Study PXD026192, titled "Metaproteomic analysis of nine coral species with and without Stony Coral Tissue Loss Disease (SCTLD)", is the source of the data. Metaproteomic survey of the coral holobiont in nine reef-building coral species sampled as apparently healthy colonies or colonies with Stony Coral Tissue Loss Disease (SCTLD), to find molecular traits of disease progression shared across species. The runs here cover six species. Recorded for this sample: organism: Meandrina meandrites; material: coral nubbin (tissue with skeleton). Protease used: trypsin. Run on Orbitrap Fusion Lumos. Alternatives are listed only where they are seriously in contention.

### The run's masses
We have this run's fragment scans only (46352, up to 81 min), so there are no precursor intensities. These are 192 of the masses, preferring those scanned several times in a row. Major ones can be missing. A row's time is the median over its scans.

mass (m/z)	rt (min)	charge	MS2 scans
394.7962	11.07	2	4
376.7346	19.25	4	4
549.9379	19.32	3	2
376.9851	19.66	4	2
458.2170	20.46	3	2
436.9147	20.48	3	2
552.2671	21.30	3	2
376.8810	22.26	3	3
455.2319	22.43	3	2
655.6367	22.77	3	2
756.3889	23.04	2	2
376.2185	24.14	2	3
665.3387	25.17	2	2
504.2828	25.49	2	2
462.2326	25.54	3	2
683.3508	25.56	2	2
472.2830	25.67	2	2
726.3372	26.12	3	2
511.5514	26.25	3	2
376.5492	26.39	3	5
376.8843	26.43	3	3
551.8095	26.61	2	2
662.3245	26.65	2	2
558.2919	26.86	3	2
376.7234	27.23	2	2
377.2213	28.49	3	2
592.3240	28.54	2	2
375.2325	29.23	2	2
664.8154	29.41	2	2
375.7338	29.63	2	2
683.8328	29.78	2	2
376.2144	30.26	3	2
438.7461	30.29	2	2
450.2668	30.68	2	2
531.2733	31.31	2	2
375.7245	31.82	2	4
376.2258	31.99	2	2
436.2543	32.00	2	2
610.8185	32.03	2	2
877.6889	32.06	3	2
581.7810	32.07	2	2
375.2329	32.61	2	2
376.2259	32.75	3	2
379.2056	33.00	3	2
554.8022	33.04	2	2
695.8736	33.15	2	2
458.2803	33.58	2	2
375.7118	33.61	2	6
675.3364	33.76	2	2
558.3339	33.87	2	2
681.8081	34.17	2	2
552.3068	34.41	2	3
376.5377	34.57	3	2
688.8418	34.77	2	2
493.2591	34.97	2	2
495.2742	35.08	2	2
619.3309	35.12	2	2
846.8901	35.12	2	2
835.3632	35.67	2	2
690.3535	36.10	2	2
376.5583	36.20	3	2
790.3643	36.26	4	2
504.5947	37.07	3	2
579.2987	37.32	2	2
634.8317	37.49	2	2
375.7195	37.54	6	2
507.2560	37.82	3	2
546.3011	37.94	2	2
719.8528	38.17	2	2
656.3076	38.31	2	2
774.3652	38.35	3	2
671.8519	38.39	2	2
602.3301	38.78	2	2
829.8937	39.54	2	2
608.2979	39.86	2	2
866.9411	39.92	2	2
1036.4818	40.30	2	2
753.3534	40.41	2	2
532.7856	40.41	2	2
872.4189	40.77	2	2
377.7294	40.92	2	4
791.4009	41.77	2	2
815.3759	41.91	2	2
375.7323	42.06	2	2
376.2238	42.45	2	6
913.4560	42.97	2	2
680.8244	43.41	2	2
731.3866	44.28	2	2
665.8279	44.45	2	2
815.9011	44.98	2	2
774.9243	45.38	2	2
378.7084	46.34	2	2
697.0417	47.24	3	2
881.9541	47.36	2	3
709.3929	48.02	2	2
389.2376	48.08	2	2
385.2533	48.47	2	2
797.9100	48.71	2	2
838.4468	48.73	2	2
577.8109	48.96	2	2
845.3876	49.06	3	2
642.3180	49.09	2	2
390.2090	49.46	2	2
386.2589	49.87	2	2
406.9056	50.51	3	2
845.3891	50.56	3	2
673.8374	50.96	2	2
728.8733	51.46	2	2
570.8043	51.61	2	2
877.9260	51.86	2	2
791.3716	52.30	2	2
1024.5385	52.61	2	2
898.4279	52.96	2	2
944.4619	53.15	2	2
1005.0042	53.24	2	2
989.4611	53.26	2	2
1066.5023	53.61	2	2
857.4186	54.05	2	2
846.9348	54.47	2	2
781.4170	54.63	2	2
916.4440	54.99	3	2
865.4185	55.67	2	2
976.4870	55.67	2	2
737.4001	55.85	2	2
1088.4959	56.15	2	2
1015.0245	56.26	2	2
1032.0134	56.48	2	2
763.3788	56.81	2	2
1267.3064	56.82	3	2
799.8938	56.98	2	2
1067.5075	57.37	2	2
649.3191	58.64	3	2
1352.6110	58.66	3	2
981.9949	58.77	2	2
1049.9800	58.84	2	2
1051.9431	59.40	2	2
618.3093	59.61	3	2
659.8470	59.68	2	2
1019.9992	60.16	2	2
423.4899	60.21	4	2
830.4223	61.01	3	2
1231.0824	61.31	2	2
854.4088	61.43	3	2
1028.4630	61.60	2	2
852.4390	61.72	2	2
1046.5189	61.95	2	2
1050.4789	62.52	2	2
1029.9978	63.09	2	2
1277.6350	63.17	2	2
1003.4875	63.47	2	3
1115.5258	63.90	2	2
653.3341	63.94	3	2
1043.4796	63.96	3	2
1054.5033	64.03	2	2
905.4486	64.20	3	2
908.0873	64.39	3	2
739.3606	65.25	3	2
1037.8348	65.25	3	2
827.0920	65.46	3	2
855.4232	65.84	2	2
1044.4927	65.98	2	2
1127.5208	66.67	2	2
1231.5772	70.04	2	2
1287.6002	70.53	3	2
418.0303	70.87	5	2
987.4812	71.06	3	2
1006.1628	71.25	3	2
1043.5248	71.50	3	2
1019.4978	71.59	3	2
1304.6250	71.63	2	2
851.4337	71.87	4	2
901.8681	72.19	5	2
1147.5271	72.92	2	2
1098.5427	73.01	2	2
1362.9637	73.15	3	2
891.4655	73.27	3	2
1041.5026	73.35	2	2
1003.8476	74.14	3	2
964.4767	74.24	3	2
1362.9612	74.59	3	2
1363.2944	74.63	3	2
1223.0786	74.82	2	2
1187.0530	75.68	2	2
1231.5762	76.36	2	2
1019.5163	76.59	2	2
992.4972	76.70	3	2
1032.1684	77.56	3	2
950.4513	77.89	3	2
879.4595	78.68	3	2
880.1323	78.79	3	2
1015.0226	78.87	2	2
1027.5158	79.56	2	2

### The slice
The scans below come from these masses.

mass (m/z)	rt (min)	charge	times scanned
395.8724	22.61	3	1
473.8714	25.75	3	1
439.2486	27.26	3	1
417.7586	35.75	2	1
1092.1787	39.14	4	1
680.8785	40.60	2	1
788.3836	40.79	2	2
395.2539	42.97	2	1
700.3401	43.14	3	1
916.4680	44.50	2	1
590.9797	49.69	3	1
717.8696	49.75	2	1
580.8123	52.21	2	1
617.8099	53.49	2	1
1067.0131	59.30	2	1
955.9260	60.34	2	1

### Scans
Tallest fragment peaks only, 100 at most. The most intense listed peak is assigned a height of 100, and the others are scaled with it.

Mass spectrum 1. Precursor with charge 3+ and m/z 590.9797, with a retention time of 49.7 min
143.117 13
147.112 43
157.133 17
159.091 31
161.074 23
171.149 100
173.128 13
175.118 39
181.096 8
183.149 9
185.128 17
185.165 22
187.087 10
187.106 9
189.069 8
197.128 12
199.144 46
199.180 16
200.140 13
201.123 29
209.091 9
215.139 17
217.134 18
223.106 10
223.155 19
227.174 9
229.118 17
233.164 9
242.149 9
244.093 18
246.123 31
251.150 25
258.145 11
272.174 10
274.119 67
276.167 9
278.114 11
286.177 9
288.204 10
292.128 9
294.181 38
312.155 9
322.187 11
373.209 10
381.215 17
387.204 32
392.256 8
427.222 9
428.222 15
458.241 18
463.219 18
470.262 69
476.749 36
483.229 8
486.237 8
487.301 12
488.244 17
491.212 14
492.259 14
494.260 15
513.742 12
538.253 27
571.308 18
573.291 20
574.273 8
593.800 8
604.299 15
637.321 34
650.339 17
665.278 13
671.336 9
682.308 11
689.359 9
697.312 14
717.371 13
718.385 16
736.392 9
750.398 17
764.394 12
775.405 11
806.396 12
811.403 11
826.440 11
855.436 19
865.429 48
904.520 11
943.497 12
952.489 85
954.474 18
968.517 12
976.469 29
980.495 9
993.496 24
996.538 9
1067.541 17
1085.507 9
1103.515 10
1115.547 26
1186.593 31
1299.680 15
Matched peaks: 147.112 -> y1 +K; 373.209 -> y3 +PE; 187.106 -> y3^2+; 470.262 -> y4 +P; 571.308 -> y5 +T; 718.385 -> y6 +F; 855.436 -> y7 +H; 428.222 -> y7^2+; 952.489 -> y8 +P; 476.749 -> y8^2+; 1115.547 -> y9 +Y; 1186.593 -> y10 +A; 593.800 -> y10^2+; 1299.680 -> y11 +L; 650.339 -> y11^2+; 199.144 -> b2 +VV; 286.177 -> b3 +S; 258.145 -> y2-H2O; 171.149 -> a2; 387.204 -> int. SWL; 458.241 -> int. SWLA; 159.091 -> imm W
Plausible peptides:
  VVSWLAYPHFTPPEK	99%

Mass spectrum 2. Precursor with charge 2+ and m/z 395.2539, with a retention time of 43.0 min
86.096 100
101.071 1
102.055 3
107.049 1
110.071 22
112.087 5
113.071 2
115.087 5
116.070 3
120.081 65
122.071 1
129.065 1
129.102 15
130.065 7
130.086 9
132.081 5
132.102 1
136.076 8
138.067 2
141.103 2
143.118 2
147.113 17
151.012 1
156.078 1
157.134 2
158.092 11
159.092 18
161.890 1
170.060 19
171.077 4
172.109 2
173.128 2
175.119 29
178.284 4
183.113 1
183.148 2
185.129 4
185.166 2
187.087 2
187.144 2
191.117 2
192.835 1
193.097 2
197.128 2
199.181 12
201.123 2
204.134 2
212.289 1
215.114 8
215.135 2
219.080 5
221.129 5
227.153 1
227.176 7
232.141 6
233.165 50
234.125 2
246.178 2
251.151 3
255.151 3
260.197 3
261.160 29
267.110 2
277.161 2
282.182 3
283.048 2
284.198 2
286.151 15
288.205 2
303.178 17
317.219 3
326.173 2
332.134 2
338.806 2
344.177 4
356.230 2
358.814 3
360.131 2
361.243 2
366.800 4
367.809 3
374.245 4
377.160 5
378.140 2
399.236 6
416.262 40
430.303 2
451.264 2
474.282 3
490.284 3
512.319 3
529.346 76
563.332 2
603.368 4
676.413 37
Matched peaks: 175.119 -> y1 +R; 232.141 -> y2 +G; 303.178 -> y3 +A; 416.262 -> y4 +L; 529.346 -> y5 +L; 676.413 -> y6 +F; 261.160 -> b2 +IF; 374.245 -> b3 +L; 158.092 -> y1-NH3; 215.114 -> y2-NH3; 286.151 -> y3-NH3; 399.236 -> y4-NH3; 512.319 -> y5-NH3; 356.230 -> b3-H2O; 233.165 -> a2; 101.071 -> int. AG-CO; 129.065 -> int. AG; 157.134 -> int. LA-CO; 185.129 -> int. LA; 199.181 -> int. LL-CO; 227.176 -> int. LL; 86.096 -> imm L/I; 112.087 -> imm R-NH3; 120.081 -> imm F
Plausible peptides:
  IFLLAGR	99%

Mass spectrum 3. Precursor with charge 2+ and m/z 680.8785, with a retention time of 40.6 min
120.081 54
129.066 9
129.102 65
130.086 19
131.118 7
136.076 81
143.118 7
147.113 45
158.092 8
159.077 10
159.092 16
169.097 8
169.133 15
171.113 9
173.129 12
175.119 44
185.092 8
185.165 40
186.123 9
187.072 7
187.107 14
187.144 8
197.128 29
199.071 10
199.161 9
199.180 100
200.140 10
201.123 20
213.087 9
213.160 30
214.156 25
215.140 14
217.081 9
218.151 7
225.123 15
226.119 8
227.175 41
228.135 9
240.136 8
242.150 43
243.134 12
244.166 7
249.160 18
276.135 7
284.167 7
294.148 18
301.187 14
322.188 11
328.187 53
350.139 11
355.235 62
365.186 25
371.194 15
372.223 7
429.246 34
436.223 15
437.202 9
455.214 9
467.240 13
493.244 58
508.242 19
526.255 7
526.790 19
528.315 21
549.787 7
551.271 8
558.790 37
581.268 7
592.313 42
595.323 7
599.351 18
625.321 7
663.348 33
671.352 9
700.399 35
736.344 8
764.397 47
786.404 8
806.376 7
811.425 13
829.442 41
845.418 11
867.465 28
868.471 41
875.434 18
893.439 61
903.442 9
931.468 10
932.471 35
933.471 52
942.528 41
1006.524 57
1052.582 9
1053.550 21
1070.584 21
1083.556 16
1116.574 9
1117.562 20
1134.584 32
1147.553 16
Matched peaks: 147.113 -> y1 +K; 294.148 -> y2 +M[Oxidation]; 365.186 -> y3 +A; 436.223 -> y4 +A; 493.244 -> y5 +G; 592.313 -> y6 +V; 663.348 -> y7 +A; 764.397 -> y8 +T; 893.439 -> y9 +E; 1006.524 -> y10 +L; 1134.584 -> y11 +Q; 227.175 -> b2 +II; 355.235 -> b3 +Q; 129.102 -> y1-H2O; 130.086 -> y1-NH3; 276.135 -> y2-H2O; 301.187 -> y3-CH4SO; 372.223 -> y4-CH4SO; 429.246 -> y5-CH4SO; 528.315 -> y6-CH4SO; 599.351 -> y7-CH4SO; 700.399 -> y8-CH4SO; 829.442 -> y9-CH4SO; 875.434 -> y9-H2O; 942.528 -> y10-CH4SO; 1070.584 -> y11-CH4SO; 1116.574 -> y11-H2O; 1117.562 -> y11-NH3; 558.790 -> y11-H2O^2+; 199.180 -> a2; 228.135 -> int. AVG; 371.194 -> int. QLE
Plausible peptides:
  IIQLETAVGAAM[Oxidation]K	99%

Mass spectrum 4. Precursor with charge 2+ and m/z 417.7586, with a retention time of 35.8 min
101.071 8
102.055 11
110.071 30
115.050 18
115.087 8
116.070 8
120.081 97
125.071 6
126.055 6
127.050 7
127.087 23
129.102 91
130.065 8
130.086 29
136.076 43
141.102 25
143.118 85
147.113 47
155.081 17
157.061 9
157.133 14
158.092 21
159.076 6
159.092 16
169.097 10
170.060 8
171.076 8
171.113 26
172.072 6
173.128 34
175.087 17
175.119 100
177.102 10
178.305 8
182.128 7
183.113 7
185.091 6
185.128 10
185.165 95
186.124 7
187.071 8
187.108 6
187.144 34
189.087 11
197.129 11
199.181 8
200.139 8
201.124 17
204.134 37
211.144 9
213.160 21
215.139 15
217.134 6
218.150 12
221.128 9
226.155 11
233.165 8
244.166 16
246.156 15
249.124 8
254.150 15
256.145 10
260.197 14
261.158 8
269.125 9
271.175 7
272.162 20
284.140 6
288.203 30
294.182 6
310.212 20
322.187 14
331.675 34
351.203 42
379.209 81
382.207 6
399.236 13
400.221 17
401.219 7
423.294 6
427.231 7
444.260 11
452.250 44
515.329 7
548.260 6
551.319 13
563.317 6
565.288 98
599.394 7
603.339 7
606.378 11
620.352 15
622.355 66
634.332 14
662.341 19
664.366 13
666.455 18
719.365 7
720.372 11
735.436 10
Matched peaks: 147.113 -> y1 +K; 204.134 -> y2 +G; 351.203 -> y3 +F; 452.250 -> y4 +T; 551.319 -> y5 +V; 622.355 -> y6 +A; 735.436 -> y7 +I; 213.160 -> b2 +VI; 129.102 -> y1-H2O; 130.086 -> y1-NH3; 186.124 -> y2-H2O; 187.108 -> y2-NH3; 185.165 -> a2; 254.150 -> int. AVT-H2O; 272.162 -> int. AVT; 120.081 -> imm F
Plausible peptides:
  VIAVTFGK	98%

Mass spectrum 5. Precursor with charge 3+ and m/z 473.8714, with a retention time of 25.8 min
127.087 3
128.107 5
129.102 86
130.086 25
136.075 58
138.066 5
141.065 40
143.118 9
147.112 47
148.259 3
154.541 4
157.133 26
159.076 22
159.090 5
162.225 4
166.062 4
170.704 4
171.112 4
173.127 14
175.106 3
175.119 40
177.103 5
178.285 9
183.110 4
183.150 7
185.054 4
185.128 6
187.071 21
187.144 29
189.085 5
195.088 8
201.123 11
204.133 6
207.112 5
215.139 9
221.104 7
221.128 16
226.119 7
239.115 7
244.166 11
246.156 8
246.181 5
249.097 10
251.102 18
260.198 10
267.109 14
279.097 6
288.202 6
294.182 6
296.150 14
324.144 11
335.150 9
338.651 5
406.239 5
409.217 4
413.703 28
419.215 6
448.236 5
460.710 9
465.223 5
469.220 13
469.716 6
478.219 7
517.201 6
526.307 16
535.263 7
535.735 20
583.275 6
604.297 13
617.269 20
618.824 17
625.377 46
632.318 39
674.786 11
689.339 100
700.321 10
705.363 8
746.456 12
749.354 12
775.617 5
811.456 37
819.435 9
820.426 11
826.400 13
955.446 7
Matched peaks: 175.119 -> y1 +R; 335.150 -> y2 +C[Carbamidomethyl]; 448.236 -> y3 +I; 535.263 -> y4 +S; 632.318 -> y5 +P; 689.339 -> y6 +G; 826.400 -> y7 +H; 413.703 -> y7^2+; 955.446 -> y8 +E; 478.219 -> y8^2+; 535.735 -> y9^2+ +D; 617.269 -> y10^2+ +Y; 674.786 -> y11^2+ +D; 187.071 -> b2 +AD; 469.220 -> y8-H2O^2+; 469.716 -> y8-NH3^2+; 159.076 -> a2; 136.075 -> imm Y
Plausible peptides:
  ADYDEHGPSIC[Carbamidomethyl]R	99%

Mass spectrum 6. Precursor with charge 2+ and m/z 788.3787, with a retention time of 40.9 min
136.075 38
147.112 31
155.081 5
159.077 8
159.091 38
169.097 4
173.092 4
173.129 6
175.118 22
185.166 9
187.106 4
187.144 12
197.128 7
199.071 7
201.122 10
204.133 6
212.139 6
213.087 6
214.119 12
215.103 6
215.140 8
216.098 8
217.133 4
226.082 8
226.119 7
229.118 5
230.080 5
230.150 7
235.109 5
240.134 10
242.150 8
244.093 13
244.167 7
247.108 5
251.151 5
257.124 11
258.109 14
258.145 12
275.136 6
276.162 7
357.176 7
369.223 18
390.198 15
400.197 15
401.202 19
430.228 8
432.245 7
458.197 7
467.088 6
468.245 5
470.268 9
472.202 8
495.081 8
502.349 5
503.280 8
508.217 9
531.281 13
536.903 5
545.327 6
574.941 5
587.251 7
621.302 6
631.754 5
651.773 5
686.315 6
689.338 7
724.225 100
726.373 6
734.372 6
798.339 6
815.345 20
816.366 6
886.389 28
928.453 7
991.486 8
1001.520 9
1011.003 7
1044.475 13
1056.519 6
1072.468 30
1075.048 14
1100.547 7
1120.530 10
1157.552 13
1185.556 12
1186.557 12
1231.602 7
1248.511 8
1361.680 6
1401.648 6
Matched peaks: 147.112 -> y1 +K; 390.198 -> y3 +NE; 503.280 -> y4 +I; 458.197 -> b4; 587.251 -> b5 +E; 686.315 -> b6 +V; 815.345 -> b7 +E; 886.389 -> b8 +A; 1072.468 -> b9 +W; 1185.556 -> b10 +I; 258.145 -> y2-H2O; 1100.547 -> y9-NH3; 798.339 -> b7-NH3; 1044.475 -> a9; 1157.552 -> a10; 357.176 -> int. INE; 159.091 -> imm W; 1186.557 -> b10 M+1
Plausible peptides:
  RDADEVEAWINEK via the M+1 peak	99%

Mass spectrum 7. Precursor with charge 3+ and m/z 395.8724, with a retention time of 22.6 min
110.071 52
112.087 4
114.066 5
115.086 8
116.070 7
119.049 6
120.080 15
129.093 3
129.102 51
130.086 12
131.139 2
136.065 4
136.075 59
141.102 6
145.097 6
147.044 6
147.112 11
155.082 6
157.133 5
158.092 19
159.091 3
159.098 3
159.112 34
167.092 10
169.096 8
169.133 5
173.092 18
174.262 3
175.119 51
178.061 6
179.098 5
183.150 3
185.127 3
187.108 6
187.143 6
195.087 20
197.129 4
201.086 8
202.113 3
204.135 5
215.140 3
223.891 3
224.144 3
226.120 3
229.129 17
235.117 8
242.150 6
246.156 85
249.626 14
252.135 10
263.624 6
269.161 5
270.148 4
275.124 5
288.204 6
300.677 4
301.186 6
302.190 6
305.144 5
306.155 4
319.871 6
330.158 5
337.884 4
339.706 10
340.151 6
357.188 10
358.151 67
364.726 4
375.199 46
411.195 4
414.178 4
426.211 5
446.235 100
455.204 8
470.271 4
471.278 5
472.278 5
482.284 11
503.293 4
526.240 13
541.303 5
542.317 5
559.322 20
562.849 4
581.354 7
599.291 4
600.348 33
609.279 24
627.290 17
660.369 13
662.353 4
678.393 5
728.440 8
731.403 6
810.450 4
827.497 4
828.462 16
Matched peaks: no assignments
Plausible peptides: unknown

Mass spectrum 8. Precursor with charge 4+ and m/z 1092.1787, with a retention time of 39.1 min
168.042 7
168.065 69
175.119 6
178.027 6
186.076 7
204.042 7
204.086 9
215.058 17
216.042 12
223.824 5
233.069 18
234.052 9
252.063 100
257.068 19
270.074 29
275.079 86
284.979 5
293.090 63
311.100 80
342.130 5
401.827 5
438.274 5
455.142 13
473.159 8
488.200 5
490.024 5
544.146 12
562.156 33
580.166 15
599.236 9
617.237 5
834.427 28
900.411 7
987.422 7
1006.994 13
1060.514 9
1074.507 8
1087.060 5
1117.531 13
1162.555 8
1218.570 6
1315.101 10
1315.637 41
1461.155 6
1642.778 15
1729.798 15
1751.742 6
Matched peaks: no assignments
Plausible peptides: no peptide assigned

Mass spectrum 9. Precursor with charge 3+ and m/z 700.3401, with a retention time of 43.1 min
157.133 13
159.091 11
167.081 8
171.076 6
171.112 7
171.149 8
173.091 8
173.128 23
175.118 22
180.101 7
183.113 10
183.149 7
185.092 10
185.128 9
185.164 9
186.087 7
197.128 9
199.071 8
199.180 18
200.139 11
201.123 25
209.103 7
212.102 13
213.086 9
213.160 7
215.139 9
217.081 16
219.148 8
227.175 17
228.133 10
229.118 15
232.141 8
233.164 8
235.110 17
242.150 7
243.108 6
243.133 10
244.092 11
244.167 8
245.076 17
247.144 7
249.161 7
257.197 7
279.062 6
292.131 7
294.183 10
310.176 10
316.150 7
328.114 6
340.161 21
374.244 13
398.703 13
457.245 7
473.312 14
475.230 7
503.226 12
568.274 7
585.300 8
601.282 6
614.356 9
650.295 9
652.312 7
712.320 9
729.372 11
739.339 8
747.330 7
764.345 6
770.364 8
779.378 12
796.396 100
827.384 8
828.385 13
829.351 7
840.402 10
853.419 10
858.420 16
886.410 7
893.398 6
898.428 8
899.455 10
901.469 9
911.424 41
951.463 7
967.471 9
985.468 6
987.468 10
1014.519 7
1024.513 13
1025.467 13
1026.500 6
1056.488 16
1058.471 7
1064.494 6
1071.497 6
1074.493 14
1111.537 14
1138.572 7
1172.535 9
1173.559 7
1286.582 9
Matched peaks: 294.183 -> y2 +FK; 457.245 -> y3 +Y; 585.300 -> y4 +Q; 796.396 -> y6 +PN; 398.703 -> y6^2+; 911.424 -> y7 +D; 1024.513 -> y8 +L; 1111.537 -> y9 +S; 985.468 -> y16^2+; 257.197 -> b2 +KK; 614.356 -> b5 +DEL; 729.372 -> b6 +D; 858.420 -> b7 +E; 987.468 -> b8 +E; 1074.493 -> b9 +S; 568.274 -> y4-NH3; 779.378 -> y6-NH3; 893.398 -> y7-H2O; 840.402 -> b7-H2O; 1056.488 -> b9-H2O; 316.150 -> int. SLD; 340.161 -> int. PNQ; 503.226 -> int. PNQY; 650.295 -> int. PNQYF
Plausible peptides:
  KKDELDEESLDPNQYFK via the M+1 peak	99%

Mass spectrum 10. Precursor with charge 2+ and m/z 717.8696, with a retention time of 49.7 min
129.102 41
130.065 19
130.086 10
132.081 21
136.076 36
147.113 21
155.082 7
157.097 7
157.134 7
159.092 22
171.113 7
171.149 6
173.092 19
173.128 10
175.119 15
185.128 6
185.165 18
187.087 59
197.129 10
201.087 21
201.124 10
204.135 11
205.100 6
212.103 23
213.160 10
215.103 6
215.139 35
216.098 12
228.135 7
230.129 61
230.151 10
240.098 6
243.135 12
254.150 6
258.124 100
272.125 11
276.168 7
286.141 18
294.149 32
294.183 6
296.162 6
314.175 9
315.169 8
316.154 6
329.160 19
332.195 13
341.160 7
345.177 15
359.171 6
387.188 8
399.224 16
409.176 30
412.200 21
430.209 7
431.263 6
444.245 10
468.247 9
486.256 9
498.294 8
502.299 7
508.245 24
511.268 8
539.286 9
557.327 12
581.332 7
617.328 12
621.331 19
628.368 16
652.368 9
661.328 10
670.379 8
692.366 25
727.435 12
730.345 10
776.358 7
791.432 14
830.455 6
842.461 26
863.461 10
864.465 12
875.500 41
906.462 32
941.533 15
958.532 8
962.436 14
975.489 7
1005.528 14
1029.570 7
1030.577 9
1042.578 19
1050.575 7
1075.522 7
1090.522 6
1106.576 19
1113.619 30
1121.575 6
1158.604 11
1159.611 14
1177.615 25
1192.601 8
Matched peaks: 147.113 -> y1 +K; 294.149 -> y2 +M[Oxidation]; 409.176 -> y3 +D; 508.245 -> y4 +V; 621.331 -> y5 +L; 692.366 -> y6 +A; 791.432 -> y7 +V; 906.462 -> y8 +D; 1005.528 -> y9 +V; 1106.576 -> y10 +T; 1177.615 -> y11 +A; 258.124 -> b2 +AW; 329.160 -> b3 +A; 430.209 -> b4 +T; 129.102 -> y1-H2O; 130.086 -> y1-NH3; 230.151 -> y2-CH4SO; 345.177 -> y3-CH4SO; 444.245 -> y4-CH4SO; 557.327 -> y5-CH4SO; 628.368 -> y6-CH4SO; 727.435 -> y7-CH4SO; 842.461 -> y8-CH4SO; 941.533 -> y9-CH4SO; 1042.578 -> y10-CH4SO; 1113.619 -> y11-CH4SO; 1159.611 -> y11-H2O; 412.200 -> b4-H2O; 511.268 -> b5-H2O; 230.129 -> a2; 286.141 -> int. DVA; 341.160 -> int. WAT-H2O; 359.171 -> int. WAT; 387.188 -> int. ATVD; 399.224 -> int. DVAL; 159.092 -> imm W
Plausible peptides:
  AWATVDVALVDM[Oxidation]K	99%
Another precursor seems to contribute: EIAEQFVDAVQGK (2+, m/z 717.37): 204.135 -> y2; 243.135 -> b2; 332.195 -> y3; 431.263 -> y4; 502.299 -> y5; 617.328 -> y6; 863.461 -> y8

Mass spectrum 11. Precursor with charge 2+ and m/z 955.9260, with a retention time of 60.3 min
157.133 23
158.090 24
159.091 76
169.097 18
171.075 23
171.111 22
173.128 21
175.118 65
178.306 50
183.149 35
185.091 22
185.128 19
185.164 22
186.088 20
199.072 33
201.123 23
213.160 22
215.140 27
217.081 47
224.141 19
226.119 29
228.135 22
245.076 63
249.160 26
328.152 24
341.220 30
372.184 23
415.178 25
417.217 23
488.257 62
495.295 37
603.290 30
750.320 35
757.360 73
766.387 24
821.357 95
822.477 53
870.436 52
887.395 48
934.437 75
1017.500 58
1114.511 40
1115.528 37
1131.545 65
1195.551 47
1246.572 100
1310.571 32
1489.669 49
Matched peaks: 175.118 -> y1 +R; 417.217 -> y3 +NQ; 488.257 -> y4 +A; 603.290 -> y5 +D; 750.320 -> y6 +M[Oxidation]; 821.357 -> y7 +A; 934.437 -> y8 +L; 1195.551 -> y10 +NF; 1310.571 -> y11 +D; 245.076 -> b2 +DE; 415.178 -> b4 +IG; 158.090 -> y1-NH3; 757.360 -> y7-CH4SO; 870.436 -> y8-CH4SO; 1131.545 -> y10-CH4SO; 1246.572 -> y11-CH4SO; 1489.669 -> y13-CH4SO; 217.081 -> a2; 159.091 -> imm W
Plausible peptides:
  DEIGWDNFLAM[Oxidation]DANQR	99%

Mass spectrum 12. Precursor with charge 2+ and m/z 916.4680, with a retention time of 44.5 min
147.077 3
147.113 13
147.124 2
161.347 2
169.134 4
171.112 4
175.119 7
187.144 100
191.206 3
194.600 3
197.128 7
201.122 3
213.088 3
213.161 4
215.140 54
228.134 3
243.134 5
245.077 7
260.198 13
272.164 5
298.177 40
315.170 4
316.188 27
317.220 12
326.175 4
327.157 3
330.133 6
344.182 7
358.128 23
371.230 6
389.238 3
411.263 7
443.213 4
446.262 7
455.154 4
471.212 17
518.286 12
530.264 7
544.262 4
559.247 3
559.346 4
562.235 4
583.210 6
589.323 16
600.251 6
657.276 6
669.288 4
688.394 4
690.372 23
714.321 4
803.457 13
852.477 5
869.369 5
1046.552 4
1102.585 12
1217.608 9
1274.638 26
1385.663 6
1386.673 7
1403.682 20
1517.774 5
Matched peaks: 147.113 -> y1 +K; 260.198 -> y2 +L; 389.238 -> y3 +E; 518.286 -> y4 +E; 589.323 -> y5 +A; 690.372 -> y6 +T; 803.457 -> y7 +L; 1102.585 -> y10 +GNQ; 1217.608 -> y11 +D; 1274.638 -> y12 +G; 1403.682 -> y13 +E; 215.140 -> b2 +TI; 316.188 -> b3 +T; 371.230 -> y3-H2O; 1385.663 -> y13-H2O; 1386.673 -> y13-NH3; 197.128 -> b2-H2O; 298.177 -> b3-H2O; 411.263 -> b4-H2O; 187.144 -> a2; 243.134 -> int. IE; 326.175 -> int. TIE-H2O; 330.133 -> int. AEE; 344.182 -> int. TIE; 443.213 -> int. AEEL
Plausible peptides:
  TITIEGDGNQLTAEELK	99%

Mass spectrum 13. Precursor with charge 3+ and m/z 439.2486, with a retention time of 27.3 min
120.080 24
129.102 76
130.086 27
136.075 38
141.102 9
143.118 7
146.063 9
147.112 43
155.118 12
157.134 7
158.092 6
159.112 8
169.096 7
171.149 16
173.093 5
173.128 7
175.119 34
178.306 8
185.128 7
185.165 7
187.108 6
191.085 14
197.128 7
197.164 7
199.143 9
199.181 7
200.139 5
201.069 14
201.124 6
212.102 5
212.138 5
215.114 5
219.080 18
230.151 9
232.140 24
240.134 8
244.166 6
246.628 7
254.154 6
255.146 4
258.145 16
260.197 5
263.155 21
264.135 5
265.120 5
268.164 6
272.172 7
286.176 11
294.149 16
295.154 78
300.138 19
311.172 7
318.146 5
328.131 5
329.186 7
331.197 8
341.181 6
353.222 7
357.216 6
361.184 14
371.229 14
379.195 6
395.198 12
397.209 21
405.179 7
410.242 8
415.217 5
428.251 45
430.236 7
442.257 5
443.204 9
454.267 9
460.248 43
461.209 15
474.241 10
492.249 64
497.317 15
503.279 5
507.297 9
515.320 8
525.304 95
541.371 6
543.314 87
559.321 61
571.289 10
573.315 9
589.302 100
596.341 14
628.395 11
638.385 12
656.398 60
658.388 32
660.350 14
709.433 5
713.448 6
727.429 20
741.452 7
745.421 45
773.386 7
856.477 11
Matched peaks: 147.112 -> y1 +K; 294.149 -> y2 +M[Oxidation]; 395.198 -> y3 +T; 492.249 -> y4 +P; 246.628 -> y4^2+; 589.302 -> y5 +P; 295.154 -> y5^2+; 258.145 -> b2 +KE; 371.229 -> b3 +I; 543.314 -> b5 +TA; 656.398 -> b6 +L; 727.429 -> b7 +A; 129.102 -> y1-H2O; 130.086 -> y1-NH3; 331.197 -> y3-CH4SO; 428.251 -> y4-CH4SO; 474.241 -> y4-H2O; 571.289 -> y5-H2O; 596.341 -> y6-CH4SO; 240.134 -> b2-H2O; 353.222 -> b3-H2O; 454.267 -> b4-H2O; 525.304 -> b5-H2O; 263.155 -> b5-H2O^2+; 638.385 -> b6-H2O; 230.151 -> a2; 515.320 -> a5; 141.102 -> int. AP-CO; 157.134 -> int. AL-CO; 169.096 -> int. AP; 173.093 -> int. TA; 185.128 -> int. AL; 268.164 -> int. ITA-H2O; 286.176 -> int. ITA; 357.216 -> int. TALA; 415.217 -> int. EITA
Plausible peptides:
  KEITALAPPTM[Oxidation]K	99%

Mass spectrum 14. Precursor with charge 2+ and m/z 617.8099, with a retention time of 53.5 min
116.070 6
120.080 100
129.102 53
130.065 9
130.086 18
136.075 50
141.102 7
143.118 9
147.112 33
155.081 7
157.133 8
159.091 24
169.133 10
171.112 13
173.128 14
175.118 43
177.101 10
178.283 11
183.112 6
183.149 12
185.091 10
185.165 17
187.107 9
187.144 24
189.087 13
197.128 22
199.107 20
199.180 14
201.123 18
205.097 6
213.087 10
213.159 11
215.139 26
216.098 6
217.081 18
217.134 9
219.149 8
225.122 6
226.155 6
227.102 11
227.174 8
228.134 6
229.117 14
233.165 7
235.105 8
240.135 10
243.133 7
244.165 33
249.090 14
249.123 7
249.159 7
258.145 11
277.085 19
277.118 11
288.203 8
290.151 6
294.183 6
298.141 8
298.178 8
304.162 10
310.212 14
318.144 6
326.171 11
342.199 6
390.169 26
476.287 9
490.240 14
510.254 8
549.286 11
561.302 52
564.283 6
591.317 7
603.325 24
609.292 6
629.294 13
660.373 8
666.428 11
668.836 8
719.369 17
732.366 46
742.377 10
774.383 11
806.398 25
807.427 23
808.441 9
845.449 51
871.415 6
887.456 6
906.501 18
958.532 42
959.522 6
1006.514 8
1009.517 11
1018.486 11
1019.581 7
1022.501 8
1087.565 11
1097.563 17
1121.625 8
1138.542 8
Matched peaks: 175.118 -> y1 +R; 304.162 -> y2 +E; 490.240 -> y3 +W; 603.325 -> y4 +L; 732.366 -> y5 +E; 845.449 -> y6 +L; 958.532 -> y7 +L; 277.085 -> b2 +M[Oxidation]E; 390.169 -> b3 +L; 213.087 -> b2-CH4SO; 326.171 -> b3-CH4SO; 249.090 -> a2; 609.292 -> prec-NH3^2+; 159.091 -> imm W
Plausible peptides:
  M[Oxidation]ELLELWER	99%

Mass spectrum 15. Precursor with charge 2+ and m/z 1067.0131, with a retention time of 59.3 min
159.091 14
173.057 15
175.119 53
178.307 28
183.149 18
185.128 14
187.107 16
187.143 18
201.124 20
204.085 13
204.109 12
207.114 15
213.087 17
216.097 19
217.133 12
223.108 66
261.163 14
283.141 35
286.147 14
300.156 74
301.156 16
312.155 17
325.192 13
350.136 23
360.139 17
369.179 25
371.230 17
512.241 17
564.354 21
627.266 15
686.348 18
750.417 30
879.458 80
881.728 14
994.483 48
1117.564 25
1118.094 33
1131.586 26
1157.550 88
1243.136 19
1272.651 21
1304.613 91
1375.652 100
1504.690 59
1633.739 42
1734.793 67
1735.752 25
Matched peaks: 175.119 -> y1 +R; 564.354 -> y4 +YII; 750.417 -> y6 +GE; 879.458 -> y7 +E; 994.483 -> y8 +D; 1157.550 -> y9 +Y; 1304.613 -> y10 +F; 1375.652 -> y11 +A; 1504.690 -> y12 +E; 1633.739 -> y13 +E; 350.136 -> int. GEY
Plausible peptides:
  VADVIEEAFYDEGEYIIR via the M+2 peak	90%

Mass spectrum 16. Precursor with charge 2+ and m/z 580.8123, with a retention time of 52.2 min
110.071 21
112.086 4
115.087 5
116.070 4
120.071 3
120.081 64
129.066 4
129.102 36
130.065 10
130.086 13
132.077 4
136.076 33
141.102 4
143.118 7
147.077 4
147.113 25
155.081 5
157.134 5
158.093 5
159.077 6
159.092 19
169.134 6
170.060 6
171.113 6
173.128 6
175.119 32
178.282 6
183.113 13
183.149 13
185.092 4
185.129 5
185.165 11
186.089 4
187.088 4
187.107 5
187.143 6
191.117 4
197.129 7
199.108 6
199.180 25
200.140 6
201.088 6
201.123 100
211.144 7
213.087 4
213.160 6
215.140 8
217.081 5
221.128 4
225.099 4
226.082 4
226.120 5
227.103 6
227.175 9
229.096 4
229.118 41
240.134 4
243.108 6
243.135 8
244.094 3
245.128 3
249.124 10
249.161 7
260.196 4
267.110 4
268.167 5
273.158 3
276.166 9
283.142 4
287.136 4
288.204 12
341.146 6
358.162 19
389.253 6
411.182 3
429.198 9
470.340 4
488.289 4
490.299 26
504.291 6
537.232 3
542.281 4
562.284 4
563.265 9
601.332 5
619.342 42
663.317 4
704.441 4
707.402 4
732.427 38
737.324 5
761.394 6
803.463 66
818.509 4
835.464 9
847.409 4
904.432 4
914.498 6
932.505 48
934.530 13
Matched peaks: 175.119 -> y1 +R; 276.166 -> y2 +T; 389.253 -> y3 +L; 490.299 -> y4 +T; 619.342 -> y5 +E; 732.427 -> y6 +L; 803.463 -> y7 +A; 932.505 -> y8 +E; 229.118 -> b2 +DL; 358.162 -> b3 +E; 429.198 -> b4 +A; 542.281 -> b5 +L; 158.093 -> y1-NH3; 601.332 -> y5-H2O; 914.498 -> y8-H2O; 201.123 -> a2; 157.134 -> int. AL-CO; 185.129 -> int. AL; 187.143 -> int. TL-CO; 197.129 -> int. TL-H2O; 201.088 -> int. EA; 215.140 -> int. TL; 243.135 -> int. LE; 112.086 -> imm R-NH3
Plausible peptides:
  DLEALETLTR	99%

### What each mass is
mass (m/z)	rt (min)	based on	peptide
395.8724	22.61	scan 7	unknown
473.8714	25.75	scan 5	ADYDEHGPSIC[Carbamidomethyl]R
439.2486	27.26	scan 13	KEITALAPPTM[Oxidation]K
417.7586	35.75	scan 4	VIAVTFGK
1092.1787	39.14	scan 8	unknown
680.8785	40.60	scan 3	IIQLETAVGAAM[Oxidation]K
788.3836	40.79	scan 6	RDADEVEAWINEK via the M+1 peak
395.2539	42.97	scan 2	IFLLAGR
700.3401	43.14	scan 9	KKDELDEESLDPNQYFK via the M+1 peak
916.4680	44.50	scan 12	TITIEGDGNQLTAEELK
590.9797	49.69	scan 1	VVSWLAYPHFTPPEK
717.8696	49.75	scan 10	AWATVDVALVDM[Oxidation]K
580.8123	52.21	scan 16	DLEALETLTR
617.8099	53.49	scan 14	M[Oxidation]ELLELWER
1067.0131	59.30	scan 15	VADVIEEAFYDEGEYIIR via the M+2 peak
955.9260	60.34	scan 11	DEIGWDNFLAM[Oxidation]DANQR